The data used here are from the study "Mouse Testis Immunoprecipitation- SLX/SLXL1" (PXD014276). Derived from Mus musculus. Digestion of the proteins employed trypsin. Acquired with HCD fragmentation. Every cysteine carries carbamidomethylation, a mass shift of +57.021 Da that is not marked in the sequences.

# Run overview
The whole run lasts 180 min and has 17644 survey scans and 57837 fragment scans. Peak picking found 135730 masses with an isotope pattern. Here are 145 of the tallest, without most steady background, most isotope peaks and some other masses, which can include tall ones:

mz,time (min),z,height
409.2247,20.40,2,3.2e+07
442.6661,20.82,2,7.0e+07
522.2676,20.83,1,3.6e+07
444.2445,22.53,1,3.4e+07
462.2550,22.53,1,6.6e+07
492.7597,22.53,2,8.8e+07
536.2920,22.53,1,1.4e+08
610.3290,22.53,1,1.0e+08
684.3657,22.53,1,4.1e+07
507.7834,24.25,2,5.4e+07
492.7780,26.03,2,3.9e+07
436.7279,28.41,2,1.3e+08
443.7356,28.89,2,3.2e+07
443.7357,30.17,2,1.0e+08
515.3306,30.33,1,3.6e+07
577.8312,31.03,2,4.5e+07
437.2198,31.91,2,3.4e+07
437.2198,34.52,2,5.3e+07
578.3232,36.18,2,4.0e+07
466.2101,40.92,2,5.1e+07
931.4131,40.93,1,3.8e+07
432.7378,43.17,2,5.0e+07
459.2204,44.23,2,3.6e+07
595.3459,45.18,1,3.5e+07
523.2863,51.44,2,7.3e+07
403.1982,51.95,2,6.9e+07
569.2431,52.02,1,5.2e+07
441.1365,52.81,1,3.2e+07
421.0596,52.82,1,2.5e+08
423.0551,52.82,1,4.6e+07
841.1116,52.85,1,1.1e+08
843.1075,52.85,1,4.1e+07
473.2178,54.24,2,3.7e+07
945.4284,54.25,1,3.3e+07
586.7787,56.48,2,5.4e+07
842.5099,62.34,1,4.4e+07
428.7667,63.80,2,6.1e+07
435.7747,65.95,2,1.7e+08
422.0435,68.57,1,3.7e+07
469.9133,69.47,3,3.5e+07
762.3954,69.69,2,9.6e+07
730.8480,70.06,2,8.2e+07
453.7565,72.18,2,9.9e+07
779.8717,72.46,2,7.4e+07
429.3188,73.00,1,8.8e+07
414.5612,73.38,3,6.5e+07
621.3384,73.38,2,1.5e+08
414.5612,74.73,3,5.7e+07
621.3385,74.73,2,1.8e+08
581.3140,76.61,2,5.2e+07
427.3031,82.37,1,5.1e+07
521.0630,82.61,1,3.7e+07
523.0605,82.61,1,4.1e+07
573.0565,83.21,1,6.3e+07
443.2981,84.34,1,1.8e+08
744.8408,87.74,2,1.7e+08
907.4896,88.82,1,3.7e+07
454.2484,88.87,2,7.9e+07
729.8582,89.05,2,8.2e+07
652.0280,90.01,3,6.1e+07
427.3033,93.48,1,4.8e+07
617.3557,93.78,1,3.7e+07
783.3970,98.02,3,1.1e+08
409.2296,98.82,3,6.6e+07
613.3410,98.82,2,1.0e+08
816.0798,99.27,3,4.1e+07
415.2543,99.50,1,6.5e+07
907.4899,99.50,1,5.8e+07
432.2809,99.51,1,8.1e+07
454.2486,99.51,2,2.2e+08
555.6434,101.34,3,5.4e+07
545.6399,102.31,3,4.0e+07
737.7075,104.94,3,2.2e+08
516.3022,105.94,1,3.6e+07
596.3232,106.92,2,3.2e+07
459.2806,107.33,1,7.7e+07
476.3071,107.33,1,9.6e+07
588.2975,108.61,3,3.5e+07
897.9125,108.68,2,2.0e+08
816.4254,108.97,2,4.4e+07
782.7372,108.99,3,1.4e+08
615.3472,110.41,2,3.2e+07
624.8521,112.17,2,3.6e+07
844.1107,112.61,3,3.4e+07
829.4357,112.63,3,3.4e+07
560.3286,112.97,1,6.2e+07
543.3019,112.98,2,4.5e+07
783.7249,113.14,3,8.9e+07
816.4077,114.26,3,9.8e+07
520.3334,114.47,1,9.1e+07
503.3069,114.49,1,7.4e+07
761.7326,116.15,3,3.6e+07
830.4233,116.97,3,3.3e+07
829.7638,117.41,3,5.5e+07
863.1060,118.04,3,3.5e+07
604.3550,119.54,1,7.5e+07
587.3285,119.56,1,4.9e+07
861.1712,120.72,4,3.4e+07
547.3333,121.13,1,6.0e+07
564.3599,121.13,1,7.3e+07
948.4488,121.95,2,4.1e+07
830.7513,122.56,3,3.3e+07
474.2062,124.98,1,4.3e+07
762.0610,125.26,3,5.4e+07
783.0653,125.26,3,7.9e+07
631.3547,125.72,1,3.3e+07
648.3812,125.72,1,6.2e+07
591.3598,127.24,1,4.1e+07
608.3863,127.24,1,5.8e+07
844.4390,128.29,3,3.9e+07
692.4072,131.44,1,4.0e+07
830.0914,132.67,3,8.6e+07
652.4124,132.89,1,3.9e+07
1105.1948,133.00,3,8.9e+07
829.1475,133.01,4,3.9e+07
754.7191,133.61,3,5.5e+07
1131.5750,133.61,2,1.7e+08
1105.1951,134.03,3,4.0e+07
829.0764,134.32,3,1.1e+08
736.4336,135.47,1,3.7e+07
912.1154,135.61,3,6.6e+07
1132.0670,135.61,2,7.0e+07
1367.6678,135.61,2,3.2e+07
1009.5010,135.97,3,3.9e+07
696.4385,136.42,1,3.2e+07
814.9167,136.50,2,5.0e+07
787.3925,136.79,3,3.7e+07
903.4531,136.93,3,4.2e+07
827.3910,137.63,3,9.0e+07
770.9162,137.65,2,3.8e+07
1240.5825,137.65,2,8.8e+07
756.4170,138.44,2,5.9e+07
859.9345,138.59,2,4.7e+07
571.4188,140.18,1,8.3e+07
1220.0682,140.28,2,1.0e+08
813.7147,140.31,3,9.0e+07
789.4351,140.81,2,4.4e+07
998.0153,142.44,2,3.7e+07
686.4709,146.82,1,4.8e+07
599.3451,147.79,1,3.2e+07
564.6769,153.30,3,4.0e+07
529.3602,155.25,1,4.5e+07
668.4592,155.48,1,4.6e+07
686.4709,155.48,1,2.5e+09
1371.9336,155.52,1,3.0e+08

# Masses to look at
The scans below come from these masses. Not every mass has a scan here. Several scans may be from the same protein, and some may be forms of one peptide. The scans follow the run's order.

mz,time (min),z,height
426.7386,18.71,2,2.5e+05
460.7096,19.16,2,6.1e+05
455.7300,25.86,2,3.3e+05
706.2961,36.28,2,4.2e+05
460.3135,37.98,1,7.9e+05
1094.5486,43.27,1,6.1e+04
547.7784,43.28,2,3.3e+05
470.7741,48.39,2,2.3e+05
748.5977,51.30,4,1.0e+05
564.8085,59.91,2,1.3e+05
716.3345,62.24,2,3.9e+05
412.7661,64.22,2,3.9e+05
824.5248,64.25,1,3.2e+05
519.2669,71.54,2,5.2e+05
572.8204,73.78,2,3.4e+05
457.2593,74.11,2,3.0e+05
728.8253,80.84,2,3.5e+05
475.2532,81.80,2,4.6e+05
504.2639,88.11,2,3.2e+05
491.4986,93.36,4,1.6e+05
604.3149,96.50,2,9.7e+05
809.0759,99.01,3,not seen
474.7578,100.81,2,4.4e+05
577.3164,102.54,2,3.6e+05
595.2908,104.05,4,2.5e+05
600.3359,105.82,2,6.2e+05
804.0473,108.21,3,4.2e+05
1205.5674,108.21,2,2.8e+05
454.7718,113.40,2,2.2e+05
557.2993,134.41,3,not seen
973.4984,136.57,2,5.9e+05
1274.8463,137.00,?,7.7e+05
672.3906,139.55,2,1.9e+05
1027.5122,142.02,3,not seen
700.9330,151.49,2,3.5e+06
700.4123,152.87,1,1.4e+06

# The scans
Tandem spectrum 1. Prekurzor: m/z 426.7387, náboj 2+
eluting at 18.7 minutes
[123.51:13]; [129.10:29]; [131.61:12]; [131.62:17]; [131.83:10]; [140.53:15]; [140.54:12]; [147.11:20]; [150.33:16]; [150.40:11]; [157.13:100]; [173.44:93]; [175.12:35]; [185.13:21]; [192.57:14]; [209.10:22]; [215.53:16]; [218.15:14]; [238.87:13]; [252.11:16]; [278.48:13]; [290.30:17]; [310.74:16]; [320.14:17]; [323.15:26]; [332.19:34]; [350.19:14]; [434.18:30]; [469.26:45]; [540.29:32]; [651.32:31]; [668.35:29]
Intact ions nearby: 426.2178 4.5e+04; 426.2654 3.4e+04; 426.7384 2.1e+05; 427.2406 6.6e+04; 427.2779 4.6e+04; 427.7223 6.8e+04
Matches:
1) ALQAHNAK, probability 99%
Source protein: Dynein regulatory complex protein 1 (Drc1, Q3USS3)
Assignments: y1 at 147.11; y2 at 218.15; y3 at 332.19; y4 at 469.26; y5 at 540.29; y6 at 668.35; b2 at 185.13; y1-H2O at 129.10; y6-NH3 at 651.32; a2 at 157.13; internal AH at 209.10; internal HN at 252.11; internal AHN at 323.15

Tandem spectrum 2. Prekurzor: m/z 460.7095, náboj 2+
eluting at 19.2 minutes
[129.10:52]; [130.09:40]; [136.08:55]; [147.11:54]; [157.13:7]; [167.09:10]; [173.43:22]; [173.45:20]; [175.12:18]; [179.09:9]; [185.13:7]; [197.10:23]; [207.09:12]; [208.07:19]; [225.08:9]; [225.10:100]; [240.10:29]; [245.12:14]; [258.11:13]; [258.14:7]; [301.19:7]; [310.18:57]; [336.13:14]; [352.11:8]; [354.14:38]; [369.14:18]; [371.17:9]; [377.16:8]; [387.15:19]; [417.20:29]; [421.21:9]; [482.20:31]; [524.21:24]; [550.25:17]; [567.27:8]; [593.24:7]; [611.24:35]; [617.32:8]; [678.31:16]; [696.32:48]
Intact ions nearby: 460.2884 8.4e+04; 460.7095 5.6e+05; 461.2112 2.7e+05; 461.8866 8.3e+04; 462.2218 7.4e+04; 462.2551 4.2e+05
Matches:
1) SHEQEYK, probability 99%
Source protein: Coiled-coil domain containing 152 (Ccdc152, E9PX14)
Assignments: y1 at 147.11; y2 at 310.18; y4 at 567.27; y5 at 696.32; y6^2+ at 417.20; b2 at 225.10; b3 at 354.14; b4 at 482.20; b5 at 611.24; y1-H2O at 129.10; y1-NH3 at 130.09; y3-H2O at 421.21; y4-NH3 at 550.25; y5-H2O at 678.31; b2-H2O at 207.09; b3-H2O at 336.13; b5-H2O at 593.24; a2 at 197.10; internal EQ-H2O at 240.10; internal EQ at 258.11; internal EQE-H2O at 369.14; internal EQE at 387.15; internal HEQE at 524.21; imm Y at 136.08

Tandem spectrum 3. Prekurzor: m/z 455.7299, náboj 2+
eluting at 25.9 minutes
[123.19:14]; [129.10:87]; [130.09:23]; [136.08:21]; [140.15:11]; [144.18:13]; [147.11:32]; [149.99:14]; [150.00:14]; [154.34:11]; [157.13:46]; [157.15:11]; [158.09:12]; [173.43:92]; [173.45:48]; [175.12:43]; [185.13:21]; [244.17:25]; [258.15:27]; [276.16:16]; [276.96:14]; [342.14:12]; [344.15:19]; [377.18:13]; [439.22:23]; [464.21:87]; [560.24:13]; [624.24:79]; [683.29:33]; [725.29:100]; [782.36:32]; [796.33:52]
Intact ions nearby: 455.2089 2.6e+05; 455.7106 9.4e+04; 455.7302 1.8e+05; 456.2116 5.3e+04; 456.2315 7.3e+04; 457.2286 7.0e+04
Matches:
1) KVEDYEK, probability 98%
Source protein: Dynein regulatory complex protein 1 (Drc1, Q3USS3)
Assignments: y1 at 147.11; y2 at 276.16; y3 at 439.22; y5 at 683.29; y6 at 782.36; y1-H2O at 129.10; y1-NH3 at 130.09; y2-H2O at 258.15; internal VED at 344.15; imm Y at 136.08
Probably mixed in: LATCSSDR, charge 2, m/z 455.21; its peaks: y1 at 175.12; b2 at 185.13; y3 at 377.18; y4 at 464.21; y5 at 624.24; y6 at 725.29; y7 at 796.33

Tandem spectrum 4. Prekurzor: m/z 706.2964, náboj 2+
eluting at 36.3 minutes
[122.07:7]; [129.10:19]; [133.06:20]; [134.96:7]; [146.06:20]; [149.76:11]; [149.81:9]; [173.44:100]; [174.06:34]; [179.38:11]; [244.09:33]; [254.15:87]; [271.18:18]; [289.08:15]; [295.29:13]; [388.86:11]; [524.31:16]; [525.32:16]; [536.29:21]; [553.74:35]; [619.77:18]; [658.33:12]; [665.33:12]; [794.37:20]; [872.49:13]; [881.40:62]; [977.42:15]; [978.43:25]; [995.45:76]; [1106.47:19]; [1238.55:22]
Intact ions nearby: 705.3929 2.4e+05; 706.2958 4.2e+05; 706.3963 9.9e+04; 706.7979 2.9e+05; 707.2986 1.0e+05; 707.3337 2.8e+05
Matches:
1) (ac)-MDQNSEECTKK, probability 99%
Source protein: Coiled-coil domain containing 152 (Ccdc152, E9PX14)
Assignments: y4 at 536.29; y5 at 665.33; y6 at 794.37; y7 at 881.40; y8 at 995.45; y10^2+ at 619.77; b1 at 174.06; b2 at 289.08; y1-H2O at 129.10; y8-H2O at 977.42; y9-NH3 at 1106.47; y9-NH3^2+ at 553.74; a1 at 146.06; internal DQ at 244.09

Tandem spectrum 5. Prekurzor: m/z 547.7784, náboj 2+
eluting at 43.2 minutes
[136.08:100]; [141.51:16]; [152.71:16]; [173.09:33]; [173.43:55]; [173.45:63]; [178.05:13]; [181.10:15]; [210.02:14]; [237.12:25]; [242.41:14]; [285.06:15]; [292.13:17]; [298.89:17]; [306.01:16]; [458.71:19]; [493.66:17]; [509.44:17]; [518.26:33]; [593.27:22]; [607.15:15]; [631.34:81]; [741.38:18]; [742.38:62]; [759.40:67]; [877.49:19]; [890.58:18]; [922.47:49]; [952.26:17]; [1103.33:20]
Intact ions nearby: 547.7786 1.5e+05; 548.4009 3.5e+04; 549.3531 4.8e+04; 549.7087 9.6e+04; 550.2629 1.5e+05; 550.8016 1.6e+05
Matches:
1) ATYQLNQEK, probability 99%
Source protein: Dynein regulatory complex protein 1 (Drc1, Q3USS3)
Assignments: y5 at 631.34; y6 at 759.40; y7 at 922.47; b2 at 173.09; y6-H2O at 741.38; y6-NH3 at 742.38; internal YQ at 292.13; imm Y at 136.08

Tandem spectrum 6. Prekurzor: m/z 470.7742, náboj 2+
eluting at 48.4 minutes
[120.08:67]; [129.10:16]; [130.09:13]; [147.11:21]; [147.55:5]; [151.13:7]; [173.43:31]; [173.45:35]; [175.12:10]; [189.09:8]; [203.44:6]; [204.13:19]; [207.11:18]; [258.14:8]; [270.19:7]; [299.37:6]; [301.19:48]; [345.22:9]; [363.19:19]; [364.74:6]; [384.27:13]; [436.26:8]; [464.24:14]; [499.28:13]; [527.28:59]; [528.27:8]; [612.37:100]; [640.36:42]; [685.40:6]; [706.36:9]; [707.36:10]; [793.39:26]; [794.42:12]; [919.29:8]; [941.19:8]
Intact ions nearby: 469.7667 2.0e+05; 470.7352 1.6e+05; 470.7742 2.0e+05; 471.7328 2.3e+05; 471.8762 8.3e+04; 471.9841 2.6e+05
Matches:
1) RIPCIPGK, probability 99%
Source protein: SANT and BTB domain regulator of class switch recombination (Sanbr, Q68FF0)
Assignments: y1 at 147.11; y2 at 204.13; y3 at 301.19; b2 at 270.19; b4 at 527.28; b5 at 640.36; b7 at 794.42; y1-H2O at 129.10; y1-NH3 at 130.09; a4 at 499.28; a5 at 612.37

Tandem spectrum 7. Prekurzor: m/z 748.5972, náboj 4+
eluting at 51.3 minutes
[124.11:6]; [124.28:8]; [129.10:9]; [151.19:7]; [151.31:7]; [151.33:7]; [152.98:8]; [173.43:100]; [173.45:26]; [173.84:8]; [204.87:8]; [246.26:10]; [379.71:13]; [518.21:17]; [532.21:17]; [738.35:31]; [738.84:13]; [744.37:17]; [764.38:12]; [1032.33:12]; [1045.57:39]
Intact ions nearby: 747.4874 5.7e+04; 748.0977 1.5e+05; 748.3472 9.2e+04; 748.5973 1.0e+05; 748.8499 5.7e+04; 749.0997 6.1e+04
Matches: not identified

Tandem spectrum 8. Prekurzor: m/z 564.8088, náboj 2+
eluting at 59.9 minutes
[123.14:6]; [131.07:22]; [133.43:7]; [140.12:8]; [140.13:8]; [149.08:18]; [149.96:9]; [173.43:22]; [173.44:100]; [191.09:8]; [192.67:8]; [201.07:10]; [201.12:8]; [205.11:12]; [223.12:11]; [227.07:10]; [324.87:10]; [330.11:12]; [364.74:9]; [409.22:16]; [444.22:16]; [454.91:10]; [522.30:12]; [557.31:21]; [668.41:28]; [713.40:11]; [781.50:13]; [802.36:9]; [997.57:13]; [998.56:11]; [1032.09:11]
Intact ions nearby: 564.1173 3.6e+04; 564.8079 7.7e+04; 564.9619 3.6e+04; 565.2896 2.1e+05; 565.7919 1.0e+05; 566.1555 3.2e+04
Matches:
1) MSEITGHLIK, probability 90%
Source protein: SANT and BTB domain regulator of class switch recombination (Sanbr, Q68FF0)
Assignments: y6 at 668.41; y7 at 781.50; y9 at 997.57; b2-H2O at 201.07; b3-H2O at 330.11; a2 at 191.09

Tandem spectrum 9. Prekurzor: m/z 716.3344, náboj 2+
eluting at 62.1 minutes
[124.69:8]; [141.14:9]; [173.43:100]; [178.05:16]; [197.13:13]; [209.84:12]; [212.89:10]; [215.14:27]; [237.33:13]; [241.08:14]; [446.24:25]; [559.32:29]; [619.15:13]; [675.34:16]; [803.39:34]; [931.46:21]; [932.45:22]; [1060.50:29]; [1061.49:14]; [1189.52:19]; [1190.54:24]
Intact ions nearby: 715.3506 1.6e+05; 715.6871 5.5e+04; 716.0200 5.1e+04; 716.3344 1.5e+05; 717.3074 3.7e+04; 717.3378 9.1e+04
Matches:
1) ELEEQEDLSSPR, probability 99%
Source protein: Dynein regulatory complex protein 1 (Drc1, Q3USS3)
Assignments: y4 at 446.24; y5 at 559.32; y7 at 803.39; y8 at 931.46; y9 at 1060.50; y10 at 1189.52; a2 at 215.14

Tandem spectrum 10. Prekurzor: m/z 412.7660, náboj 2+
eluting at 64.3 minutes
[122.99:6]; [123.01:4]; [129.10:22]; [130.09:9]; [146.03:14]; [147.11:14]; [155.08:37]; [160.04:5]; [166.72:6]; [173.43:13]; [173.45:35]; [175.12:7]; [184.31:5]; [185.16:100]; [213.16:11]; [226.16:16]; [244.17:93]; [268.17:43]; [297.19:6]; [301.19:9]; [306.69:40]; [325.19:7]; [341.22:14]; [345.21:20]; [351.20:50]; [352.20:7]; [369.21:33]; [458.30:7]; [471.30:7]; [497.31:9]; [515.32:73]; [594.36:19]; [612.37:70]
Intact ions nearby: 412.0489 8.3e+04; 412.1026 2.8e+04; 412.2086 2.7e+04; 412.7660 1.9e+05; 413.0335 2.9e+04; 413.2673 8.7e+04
Matches:
1) LVPGLTPK, probability 99%
Source protein: SANT and BTB domain regulator of class switch recombination (Sanbr, Q68FF0)
Assignments: y1 at 147.11; y2 at 244.17; y3 at 345.21; y4 at 458.30; y5 at 515.32; y6 at 612.37; y6^2+ at 306.69; b2 at 213.16; y1-H2O at 129.10; y1-NH3 at 130.09; y2-H2O at 226.16; y5-H2O at 497.31; y6-H2O at 594.36; a2 at 185.16; internal PG at 155.08; internal PGL at 268.17; internal PGLT at 369.21

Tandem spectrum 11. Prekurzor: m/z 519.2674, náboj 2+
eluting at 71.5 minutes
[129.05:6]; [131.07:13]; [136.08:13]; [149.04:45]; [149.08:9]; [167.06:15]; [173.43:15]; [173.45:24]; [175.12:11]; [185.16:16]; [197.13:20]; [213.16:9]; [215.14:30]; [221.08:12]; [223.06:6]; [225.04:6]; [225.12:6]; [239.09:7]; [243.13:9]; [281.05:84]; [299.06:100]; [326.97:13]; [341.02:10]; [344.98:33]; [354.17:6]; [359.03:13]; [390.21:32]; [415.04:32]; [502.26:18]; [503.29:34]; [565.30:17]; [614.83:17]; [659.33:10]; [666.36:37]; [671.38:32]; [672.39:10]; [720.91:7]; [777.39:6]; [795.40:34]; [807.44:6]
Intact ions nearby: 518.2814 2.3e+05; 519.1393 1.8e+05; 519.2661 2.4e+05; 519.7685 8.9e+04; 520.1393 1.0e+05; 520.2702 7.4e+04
Matches:
1) ELEYLTNR, probability 99%
Source protein: Dynein regulatory complex protein 1 (Drc1, Q3USS3)
Assignments: y1 at 175.12; y3 at 390.21; y4 at 503.29; y5 at 666.36; y6 at 795.40; b2 at 243.13; y6-H2O at 777.39; b2-H2O at 225.12; b3-H2O at 354.17; a2 at 215.14; imm Y at 136.08

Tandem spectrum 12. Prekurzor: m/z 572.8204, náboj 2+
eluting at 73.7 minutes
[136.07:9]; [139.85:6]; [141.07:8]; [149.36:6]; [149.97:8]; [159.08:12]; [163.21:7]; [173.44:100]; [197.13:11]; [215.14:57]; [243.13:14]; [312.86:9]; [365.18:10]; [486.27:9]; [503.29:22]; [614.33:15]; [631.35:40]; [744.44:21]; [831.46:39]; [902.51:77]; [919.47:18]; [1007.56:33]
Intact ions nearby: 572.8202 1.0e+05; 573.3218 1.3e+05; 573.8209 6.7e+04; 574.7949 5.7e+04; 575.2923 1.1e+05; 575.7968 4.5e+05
Matches:
1) EIASLQNTIR, probability 99%
Source protein: Coiled-coil domain containing 152 (Ccdc152, E9PX14)
Assignments: y4 at 503.29; y5 at 631.35; y6 at 744.44; y7 at 831.46; y8 at 902.51; b2 at 243.13; y4-NH3 at 486.27; y5-NH3 at 614.33; a2 at 215.14; internal AS-H2O at 141.07; internal AS at 159.08

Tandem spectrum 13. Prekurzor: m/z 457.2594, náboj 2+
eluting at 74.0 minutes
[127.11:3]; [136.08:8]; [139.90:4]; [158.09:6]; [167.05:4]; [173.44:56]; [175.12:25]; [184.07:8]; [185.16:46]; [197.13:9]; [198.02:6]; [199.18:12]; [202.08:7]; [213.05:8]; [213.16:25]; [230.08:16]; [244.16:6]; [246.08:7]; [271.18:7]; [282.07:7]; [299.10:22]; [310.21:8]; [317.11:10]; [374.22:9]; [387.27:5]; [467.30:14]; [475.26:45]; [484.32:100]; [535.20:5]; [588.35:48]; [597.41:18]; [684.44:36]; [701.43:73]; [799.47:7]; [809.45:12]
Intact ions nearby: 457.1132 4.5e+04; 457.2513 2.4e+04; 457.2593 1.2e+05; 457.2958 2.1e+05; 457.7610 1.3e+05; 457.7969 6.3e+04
Matches:
1) NDSIPVLR, probability 99%
Source protein: Isoform 2 of Mitochondrial fission factor (Mff, Q6PCP5-2)
Assignments: y1 at 175.12; y3 at 387.27; y4 at 484.32; y5 at 597.41; y6 at 684.44; y7 at 799.47; b2 at 230.08; b3 at 317.11; y1-NH3 at 158.09; y2-NH3 at 271.18; y4-NH3 at 467.30; b2-NH3 at 213.05; b3-H2O at 299.10; a2 at 202.08; internal PV at 197.13; internal IPV at 310.21
Probably mixed in: LVIITAGAR, charge 2, m/z 457.30; its peaks: b2 at 213.16; y4 at 374.22; y5 at 475.26; y6 at 588.35; y7 at 701.43

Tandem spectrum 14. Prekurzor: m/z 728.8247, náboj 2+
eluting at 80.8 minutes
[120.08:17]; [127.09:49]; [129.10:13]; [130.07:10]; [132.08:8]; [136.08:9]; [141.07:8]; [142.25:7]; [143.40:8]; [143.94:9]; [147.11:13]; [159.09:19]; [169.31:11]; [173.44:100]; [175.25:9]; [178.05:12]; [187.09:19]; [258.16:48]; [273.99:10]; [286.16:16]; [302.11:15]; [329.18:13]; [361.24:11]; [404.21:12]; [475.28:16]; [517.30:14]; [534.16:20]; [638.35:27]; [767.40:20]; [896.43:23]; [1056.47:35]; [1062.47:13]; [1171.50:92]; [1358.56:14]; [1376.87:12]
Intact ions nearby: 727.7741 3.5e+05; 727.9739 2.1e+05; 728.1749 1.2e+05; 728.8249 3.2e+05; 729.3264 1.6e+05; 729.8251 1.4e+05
Matches:
1) VWDCEEYNTIK, probability 99%
Source protein: Dynein regulatory complex protein 1 (Drc1, Q3USS3)
Assignments: y1 at 147.11; y3 at 361.24; y4 at 475.28; y5 at 638.35; y6 at 767.40; y7 at 896.43; y8 at 1056.47; y9 at 1171.50; b2 at 286.16; y1-H2O at 129.10; a2 at 258.16; internal WD at 302.11; internal NTI at 329.18; imm Y at 136.08; imm W at 159.09

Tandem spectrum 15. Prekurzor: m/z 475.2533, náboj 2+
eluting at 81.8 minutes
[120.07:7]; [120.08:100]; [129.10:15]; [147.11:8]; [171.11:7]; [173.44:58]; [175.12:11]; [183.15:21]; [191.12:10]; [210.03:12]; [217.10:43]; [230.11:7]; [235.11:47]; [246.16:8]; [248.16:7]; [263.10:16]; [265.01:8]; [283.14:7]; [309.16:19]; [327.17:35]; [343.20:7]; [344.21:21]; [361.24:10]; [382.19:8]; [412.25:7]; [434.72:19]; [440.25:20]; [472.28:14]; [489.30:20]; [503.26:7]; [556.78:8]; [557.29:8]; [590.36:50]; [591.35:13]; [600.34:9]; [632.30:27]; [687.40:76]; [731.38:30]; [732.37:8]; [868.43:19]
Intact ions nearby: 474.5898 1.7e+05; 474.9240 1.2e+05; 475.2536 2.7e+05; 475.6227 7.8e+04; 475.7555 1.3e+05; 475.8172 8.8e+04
Matches:
1) FDPTQLTK, probability 99%
Source protein: SANT and BTB domain regulator of class switch recombination (Sanbr, Q68FF0)
Assignments: y1 at 147.11; y2 at 248.16; y3 at 361.24; y4 at 489.30; y5 at 590.36; y6 at 687.40; y6^2+ at 344.21; b2 at 263.10; y1-H2O at 129.10; y4-NH3 at 472.28; a2 at 235.11; internal TQ at 230.11; internal PTQ-H2O at 309.16; internal PTQ at 327.17; internal TQL at 343.20; internal PTQL at 440.25; imm F at 120.08

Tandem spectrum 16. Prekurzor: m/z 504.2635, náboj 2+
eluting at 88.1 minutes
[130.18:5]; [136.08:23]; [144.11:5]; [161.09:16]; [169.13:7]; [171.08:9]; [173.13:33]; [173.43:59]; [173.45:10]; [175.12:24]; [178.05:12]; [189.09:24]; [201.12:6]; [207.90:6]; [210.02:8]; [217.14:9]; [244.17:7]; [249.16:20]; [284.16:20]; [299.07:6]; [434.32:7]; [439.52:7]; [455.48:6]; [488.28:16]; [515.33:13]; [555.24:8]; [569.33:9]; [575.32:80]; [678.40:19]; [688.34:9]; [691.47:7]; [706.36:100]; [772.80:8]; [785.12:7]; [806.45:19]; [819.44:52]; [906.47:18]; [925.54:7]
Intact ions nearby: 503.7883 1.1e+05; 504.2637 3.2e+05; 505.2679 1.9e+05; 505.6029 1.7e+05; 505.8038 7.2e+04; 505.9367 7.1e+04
Matches:
1) TSLMSALER, probability 99%
Source protein: Dynein regulatory complex protein 1 (Drc1, Q3USS3)
Assignments: y1 at 175.12; y4 at 488.28; y5 at 575.32; y6 at 706.36; y7 at 819.44; y8 at 906.47; b2 at 189.09; y6-H2O at 688.34; b2-H2O at 171.08; b3-H2O at 284.16; a2 at 161.09; internal SL-CO at 173.13; internal SL at 201.12

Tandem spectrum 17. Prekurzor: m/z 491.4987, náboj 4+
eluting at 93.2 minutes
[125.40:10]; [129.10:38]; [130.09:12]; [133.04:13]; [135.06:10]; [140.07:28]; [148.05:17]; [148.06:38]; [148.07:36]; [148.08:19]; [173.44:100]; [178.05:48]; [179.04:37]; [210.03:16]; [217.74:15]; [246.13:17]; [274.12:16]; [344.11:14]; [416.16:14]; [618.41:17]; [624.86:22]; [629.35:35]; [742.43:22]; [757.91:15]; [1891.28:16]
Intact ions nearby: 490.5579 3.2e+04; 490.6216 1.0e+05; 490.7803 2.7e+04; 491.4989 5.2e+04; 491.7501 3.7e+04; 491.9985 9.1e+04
Matches:
1) ETSMKEECIILHTMIK, probability 60%
Source protein: Coiled-coil domain containing 152 (Ccdc152, E9PX14), if the peptide is right
Assignments: y5 at 629.35; y6 at 742.43; y12^2+ at 757.91; y1-H2O at 129.10; y1-NH3 at 130.09; imm C(cam) at 133.04

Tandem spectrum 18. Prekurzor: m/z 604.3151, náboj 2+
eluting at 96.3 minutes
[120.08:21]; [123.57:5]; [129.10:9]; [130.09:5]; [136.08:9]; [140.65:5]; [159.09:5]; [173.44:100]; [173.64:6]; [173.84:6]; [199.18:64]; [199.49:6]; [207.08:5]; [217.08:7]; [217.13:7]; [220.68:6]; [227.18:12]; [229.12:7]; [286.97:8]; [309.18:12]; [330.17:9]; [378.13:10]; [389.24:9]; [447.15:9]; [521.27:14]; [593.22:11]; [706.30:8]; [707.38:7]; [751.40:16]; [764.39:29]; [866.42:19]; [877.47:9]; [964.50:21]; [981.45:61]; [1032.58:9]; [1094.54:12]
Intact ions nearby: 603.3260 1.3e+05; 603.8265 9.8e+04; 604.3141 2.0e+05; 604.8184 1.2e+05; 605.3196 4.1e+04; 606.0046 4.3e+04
Matches:
1) LIDDFSQIEK, probability 99%
Source protein: Coiled-coil domain containing 152 (Ccdc152, E9PX14)
Assignments: y3 at 389.24; y6 at 751.40; y7 at 866.42; y8 at 981.45; y9 at 1094.54; b2 at 227.18; y1-H2O at 129.10; y1-NH3 at 130.09; a2 at 199.18; internal DDF at 378.13; imm F at 120.08

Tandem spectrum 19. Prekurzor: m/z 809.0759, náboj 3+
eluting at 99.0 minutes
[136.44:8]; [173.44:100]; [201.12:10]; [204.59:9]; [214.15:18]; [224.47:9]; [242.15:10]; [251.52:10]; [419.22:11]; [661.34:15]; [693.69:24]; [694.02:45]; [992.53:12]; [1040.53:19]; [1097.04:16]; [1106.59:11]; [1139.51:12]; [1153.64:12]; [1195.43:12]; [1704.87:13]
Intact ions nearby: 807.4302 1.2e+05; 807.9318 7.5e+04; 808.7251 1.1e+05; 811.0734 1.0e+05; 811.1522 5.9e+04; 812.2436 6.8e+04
Matches: unassigned

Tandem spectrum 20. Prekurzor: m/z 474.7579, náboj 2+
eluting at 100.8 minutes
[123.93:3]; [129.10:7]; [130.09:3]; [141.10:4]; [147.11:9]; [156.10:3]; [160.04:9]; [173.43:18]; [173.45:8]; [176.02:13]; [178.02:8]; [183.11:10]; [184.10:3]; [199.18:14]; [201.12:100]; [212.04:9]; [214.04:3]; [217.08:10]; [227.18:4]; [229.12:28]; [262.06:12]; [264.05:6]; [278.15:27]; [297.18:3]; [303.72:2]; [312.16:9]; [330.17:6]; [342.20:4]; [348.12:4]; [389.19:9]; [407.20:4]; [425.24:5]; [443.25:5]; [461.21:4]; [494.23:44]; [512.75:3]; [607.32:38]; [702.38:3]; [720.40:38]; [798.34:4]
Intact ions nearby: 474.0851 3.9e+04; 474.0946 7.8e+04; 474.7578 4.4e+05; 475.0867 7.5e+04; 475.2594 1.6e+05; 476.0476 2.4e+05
Matches:
1) DLLISEMK, probability 99%
Source protein: SANT and BTB domain regulator of class switch recombination (Sanbr, Q68FF0)
Assignments: y1 at 147.11; y2 at 278.15; y3 at 407.20; y4 at 494.23; y5 at 607.32; y6 at 720.40; b2 at 229.12; b3 at 342.20; y1-H2O at 129.10; y1-NH3 at 130.09; y3-H2O at 389.19; y6-H2O at 702.38; a2 at 201.12; internal LL-CO at 199.18; internal SE at 217.08; internal LL at 227.18; internal ISE-H2O at 312.16; internal ISE at 330.17; internal SEM at 348.12; internal LISE at 443.25; internal ISEM at 461.21

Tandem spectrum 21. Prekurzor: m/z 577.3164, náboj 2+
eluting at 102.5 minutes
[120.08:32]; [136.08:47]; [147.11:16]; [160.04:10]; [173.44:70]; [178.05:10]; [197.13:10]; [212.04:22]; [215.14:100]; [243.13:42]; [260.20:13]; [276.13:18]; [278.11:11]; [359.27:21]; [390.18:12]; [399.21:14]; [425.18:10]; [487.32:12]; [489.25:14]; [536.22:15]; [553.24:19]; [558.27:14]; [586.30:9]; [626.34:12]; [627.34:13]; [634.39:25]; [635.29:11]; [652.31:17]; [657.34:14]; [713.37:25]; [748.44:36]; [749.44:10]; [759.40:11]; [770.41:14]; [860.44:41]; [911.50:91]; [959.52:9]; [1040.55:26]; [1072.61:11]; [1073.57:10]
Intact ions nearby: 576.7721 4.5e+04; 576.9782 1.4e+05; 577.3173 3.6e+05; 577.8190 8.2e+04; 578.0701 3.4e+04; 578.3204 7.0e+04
Matches:
1) LEYNFQVLK, probability 99%
Source protein: Dynein regulatory complex protein 1 (Drc1, Q3USS3)
Assignments: y1 at 147.11; y2 at 260.20; y3 at 359.27; y4 at 487.32; y5 at 634.39; y6 at 748.44; y7 at 911.50; y8 at 1040.55; b2 at 243.13; a2 at 215.14; internal FQ at 276.13; internal YN at 278.11; internal NFQ at 390.18; internal YNF at 425.18; internal NFQV at 489.25; internal YNFQ at 553.24; imm F at 120.08; imm Y at 136.08
Probably mixed in: VPFNQALVFSNLHSR, charge 3, m/z 576.98; its peaks: b2 at 197.13; y3 at 399.21; b5 at 586.30; y5 at 626.34; b6 at 657.34; y6 at 713.37; y7 at 860.44

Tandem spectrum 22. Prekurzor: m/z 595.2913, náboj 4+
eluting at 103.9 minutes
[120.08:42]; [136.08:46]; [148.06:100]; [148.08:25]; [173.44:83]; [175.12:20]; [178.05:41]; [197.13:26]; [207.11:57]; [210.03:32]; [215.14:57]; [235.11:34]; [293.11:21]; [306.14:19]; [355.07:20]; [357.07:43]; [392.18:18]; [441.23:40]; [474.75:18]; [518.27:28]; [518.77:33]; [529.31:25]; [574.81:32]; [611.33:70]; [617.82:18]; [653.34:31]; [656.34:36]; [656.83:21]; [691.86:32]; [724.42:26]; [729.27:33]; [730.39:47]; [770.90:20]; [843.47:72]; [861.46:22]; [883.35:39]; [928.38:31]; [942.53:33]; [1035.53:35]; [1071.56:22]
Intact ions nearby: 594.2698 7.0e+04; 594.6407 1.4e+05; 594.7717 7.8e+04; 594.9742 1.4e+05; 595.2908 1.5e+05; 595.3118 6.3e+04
Matches: unknown

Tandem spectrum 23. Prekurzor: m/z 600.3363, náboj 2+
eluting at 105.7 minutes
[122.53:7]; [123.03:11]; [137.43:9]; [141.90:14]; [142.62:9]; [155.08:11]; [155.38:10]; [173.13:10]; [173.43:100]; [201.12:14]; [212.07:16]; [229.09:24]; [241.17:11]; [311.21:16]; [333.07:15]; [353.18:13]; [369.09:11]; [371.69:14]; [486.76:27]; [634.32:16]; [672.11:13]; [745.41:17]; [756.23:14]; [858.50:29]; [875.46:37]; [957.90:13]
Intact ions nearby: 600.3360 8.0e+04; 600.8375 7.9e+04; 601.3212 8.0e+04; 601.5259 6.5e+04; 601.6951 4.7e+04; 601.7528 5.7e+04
Matches:
1) NNLLDIQLEK, probability 90%
Source protein: Coiled-coil domain containing 152 (Ccdc152, E9PX14)
Assignments: y6 at 745.41; y7 at 858.50; b2 at 229.09; b2-NH3 at 212.07

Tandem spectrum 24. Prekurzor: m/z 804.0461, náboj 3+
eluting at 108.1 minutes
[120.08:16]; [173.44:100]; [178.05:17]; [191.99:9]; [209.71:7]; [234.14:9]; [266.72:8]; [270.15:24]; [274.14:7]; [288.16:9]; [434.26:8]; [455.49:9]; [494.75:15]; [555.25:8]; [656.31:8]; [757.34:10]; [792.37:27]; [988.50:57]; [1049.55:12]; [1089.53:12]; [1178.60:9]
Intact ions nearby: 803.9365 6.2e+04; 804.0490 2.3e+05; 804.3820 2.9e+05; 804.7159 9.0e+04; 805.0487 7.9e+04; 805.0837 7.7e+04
Matches:
1) SSLLDTQGDFQETPVDQDTVSK, probability 90%
Source protein: SANT and BTB domain regulator of class switch recombination (Sanbr, Q68FF0)
Assignments: y2 at 234.14; y4 at 434.26; y7 at 792.37; y9 at 988.50; y9^2+ at 494.75; y10 at 1089.53; b3 at 288.16; b3-H2O at 270.15; imm F at 120.08

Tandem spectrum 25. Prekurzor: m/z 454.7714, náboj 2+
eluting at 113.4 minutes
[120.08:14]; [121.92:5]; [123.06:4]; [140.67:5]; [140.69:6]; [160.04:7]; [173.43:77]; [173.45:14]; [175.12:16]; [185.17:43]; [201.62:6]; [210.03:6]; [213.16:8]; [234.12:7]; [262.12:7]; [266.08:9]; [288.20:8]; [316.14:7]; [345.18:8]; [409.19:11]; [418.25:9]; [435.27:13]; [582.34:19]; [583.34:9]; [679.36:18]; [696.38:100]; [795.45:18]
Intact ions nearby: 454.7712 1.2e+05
Matches:
1) LVNFFLR, probability 99%
Source protein: Dynein regulatory complex protein 1 (Drc1, Q3USS3)
Assignments: y1 at 175.12; y2 at 288.20; y3 at 435.27; y4 at 582.34; y5 at 696.38; y6 at 795.45; b2 at 213.16; y3-NH3 at 418.25; y5-NH3 at 679.36; a2 at 185.17; internal NF-CO at 234.12; internal NF at 262.12; internal NFF at 409.19; imm F at 120.08

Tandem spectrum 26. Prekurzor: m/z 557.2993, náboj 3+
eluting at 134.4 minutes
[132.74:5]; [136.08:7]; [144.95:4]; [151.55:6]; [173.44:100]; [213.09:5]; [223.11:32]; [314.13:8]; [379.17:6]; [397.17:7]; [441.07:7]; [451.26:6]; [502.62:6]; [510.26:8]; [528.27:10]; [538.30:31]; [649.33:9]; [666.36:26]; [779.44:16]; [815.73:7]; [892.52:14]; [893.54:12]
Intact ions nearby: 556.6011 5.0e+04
Matches:
1) SYPDTTILLQSIYR, probability 90%
Source protein: Coiled-coil domain containing 152 (Ccdc152, E9PX14)
Assignments: y3 at 451.26; y4 at 538.30; y5 at 666.36; y6 at 779.44; y7 at 892.52; y5-NH3 at 649.33; a2 at 223.11; internal PD at 213.09; internal PDT at 314.13; imm Y at 136.08

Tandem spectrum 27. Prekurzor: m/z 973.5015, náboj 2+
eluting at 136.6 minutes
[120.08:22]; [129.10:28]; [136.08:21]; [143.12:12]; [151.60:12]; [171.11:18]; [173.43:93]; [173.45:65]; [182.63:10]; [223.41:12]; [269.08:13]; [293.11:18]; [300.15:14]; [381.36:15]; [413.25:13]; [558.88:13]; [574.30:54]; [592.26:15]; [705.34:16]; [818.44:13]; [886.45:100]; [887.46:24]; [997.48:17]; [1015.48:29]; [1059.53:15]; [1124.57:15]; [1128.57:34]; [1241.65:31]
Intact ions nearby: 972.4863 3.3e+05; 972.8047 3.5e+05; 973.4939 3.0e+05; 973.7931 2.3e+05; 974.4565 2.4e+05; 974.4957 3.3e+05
Matches:
1) GLEYEILLEPNTPWGSK, probability 99%
Source protein: SANT and BTB domain regulator of class switch recombination (Sanbr, Q68FF0)
Assignments: y5 at 574.30; y8 at 886.45; y9 at 1015.48; y10 at 1128.57; y11 at 1241.65; b2 at 171.11; b3 at 300.15; b5 at 592.26; b6 at 705.34; b7 at 818.44; y1-H2O at 129.10; y9-H2O at 997.48; a2 at 143.12; internal EY at 293.11; imm Y at 136.08

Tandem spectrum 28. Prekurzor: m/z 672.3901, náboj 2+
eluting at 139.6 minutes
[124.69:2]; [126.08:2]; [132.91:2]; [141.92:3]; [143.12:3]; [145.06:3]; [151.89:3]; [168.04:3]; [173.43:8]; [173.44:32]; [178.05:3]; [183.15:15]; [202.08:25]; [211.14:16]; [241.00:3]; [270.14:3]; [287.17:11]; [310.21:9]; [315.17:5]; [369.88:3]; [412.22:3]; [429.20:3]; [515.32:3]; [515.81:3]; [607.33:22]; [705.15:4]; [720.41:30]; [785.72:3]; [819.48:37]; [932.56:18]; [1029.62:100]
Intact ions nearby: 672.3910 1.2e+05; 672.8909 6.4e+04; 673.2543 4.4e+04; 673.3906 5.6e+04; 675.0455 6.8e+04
Matches:
1) SGGLPLVLSMLTR, probability 99%
Source protein: Ubiquitin carboxyl-terminal hydrolase 9X (Usp9x, P70398)
Assignments: y5 at 607.33; y6 at 720.41; y7 at 819.48; y8 at 932.56; y9 at 1029.62; y9^2+ at 515.32; b2 at 145.06; b3 at 202.08; b4 at 315.17; b5 at 412.22; a4 at 287.17; internal LP-CO at 183.15; internal LP at 211.14; internal PLV at 310.21

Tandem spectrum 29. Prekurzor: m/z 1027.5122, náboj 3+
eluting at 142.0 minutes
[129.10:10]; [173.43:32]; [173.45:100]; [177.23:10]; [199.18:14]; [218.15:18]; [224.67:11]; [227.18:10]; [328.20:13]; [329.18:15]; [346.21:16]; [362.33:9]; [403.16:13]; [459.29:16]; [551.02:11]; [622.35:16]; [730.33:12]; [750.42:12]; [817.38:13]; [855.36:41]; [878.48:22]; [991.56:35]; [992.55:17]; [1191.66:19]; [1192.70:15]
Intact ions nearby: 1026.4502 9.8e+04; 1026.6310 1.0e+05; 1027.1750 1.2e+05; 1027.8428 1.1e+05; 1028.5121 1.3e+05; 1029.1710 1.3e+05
Matches:
1) LLMENESLEQQNAEMQSLLQQYLQAK isolated at M+1, probability 90%
Source protein: Dynein regulatory complex protein 1 (Drc1, Q3USS3)
Assignments: y2 at 218.15; y3 at 346.21; y4 at 459.29; y5 at 622.35; y6 at 750.42; y7 at 878.48; y8 at 991.56; y10 at 1191.66; b2 at 227.18; b6 at 730.33; b7 at 817.38; y1-H2O at 129.10; y3-H2O at 328.20; y3-NH3 at 329.18; a2 at 199.18

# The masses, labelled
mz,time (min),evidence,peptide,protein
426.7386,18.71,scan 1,ALQAHNAK,Drc1
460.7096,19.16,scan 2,SHEQEYK,Ccdc152
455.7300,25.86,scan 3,KVEDYEK,Drc1
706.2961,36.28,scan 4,(ac)-MDQNSEECTKK,Ccdc152
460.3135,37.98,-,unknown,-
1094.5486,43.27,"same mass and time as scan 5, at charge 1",ATYQLNQEK,Drc1
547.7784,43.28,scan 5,ATYQLNQEK,Drc1
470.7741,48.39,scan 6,RIPCIPGK,Sanbr
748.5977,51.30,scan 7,unknown,-
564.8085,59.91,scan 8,MSEITGHLIK,Sanbr
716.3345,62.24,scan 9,ELEEQEDLSSPR,Drc1
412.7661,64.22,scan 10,LVPGLTPK,Sanbr
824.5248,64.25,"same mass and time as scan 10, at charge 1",LVPGLTPK,Sanbr
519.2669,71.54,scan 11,ELEYLTNR,Drc1
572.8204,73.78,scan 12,EIASLQNTIR,Ccdc152
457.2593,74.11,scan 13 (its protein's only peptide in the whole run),NDSIPVLR,Mff (rests on one peptide)
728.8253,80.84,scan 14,VWDCEEYNTIK,Drc1
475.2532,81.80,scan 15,FDPTQLTK,Sanbr
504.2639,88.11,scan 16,TSLMSALER,Drc1
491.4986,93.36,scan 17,ETSMKEECIILHTMIK (uncertain),"Ccdc152, if the peptide is right"
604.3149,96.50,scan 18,LIDDFSQIEK,Ccdc152
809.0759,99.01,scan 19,unknown,-
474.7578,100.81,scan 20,DLLISEMK,Sanbr
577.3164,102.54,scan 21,LEYNFQVLK,Drc1
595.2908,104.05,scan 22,unknown,-
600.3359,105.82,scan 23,NNLLDIQLEK,Ccdc152
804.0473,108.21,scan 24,SSLLDTQGDFQETPVDQDTVSK,Sanbr
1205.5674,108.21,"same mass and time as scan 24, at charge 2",SSLLDTQGDFQETPVDQDTVSK,Sanbr
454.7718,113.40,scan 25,LVNFFLR,Drc1
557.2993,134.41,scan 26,SYPDTTILLQSIYR,Ccdc152
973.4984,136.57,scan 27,GLEYEILLEPNTPWGSK,Sanbr
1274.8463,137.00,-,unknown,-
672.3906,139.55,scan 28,SGGLPLVLSMLTR,Usp9x
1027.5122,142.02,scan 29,LLMENESLEQQNAEMQSLLQQYLQAK isolated at M+1,Drc1
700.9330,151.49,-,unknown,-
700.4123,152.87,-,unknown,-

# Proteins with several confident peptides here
- Scans 1, 3, 5, 9, 11, 14, 16, 21, 25 and 29: 10 peptides of Dynein regulatory complex protein 1 (Drc1, Q3USS3). These scans cover residues 247-262, 265-271, 278-288, 307-324, 546-552, 574-582, 620-631 and 710-735 of its 753 residues.
- Scans 2, 4, 12, 18, 23 and 26: 6 peptides of Coiled-coil domain containing 152 (Ccdc152, E9PX14). These scans cover residues 1-11, 20-29, 38-47, 106-112, 200-213 and 226-235 of its 254 residues. Scan 17 may belong here too.
- Scans 6, 8, 10, 15, 20, 24 and 27: 7 peptides of SANT and BTB domain regulator of class switch recombination (Sanbr, Q68FF0). These scans cover residues 42-49, 90-111, 167-174, 341-348, 448-455, 515-531 and 651-660 of its 718 residues.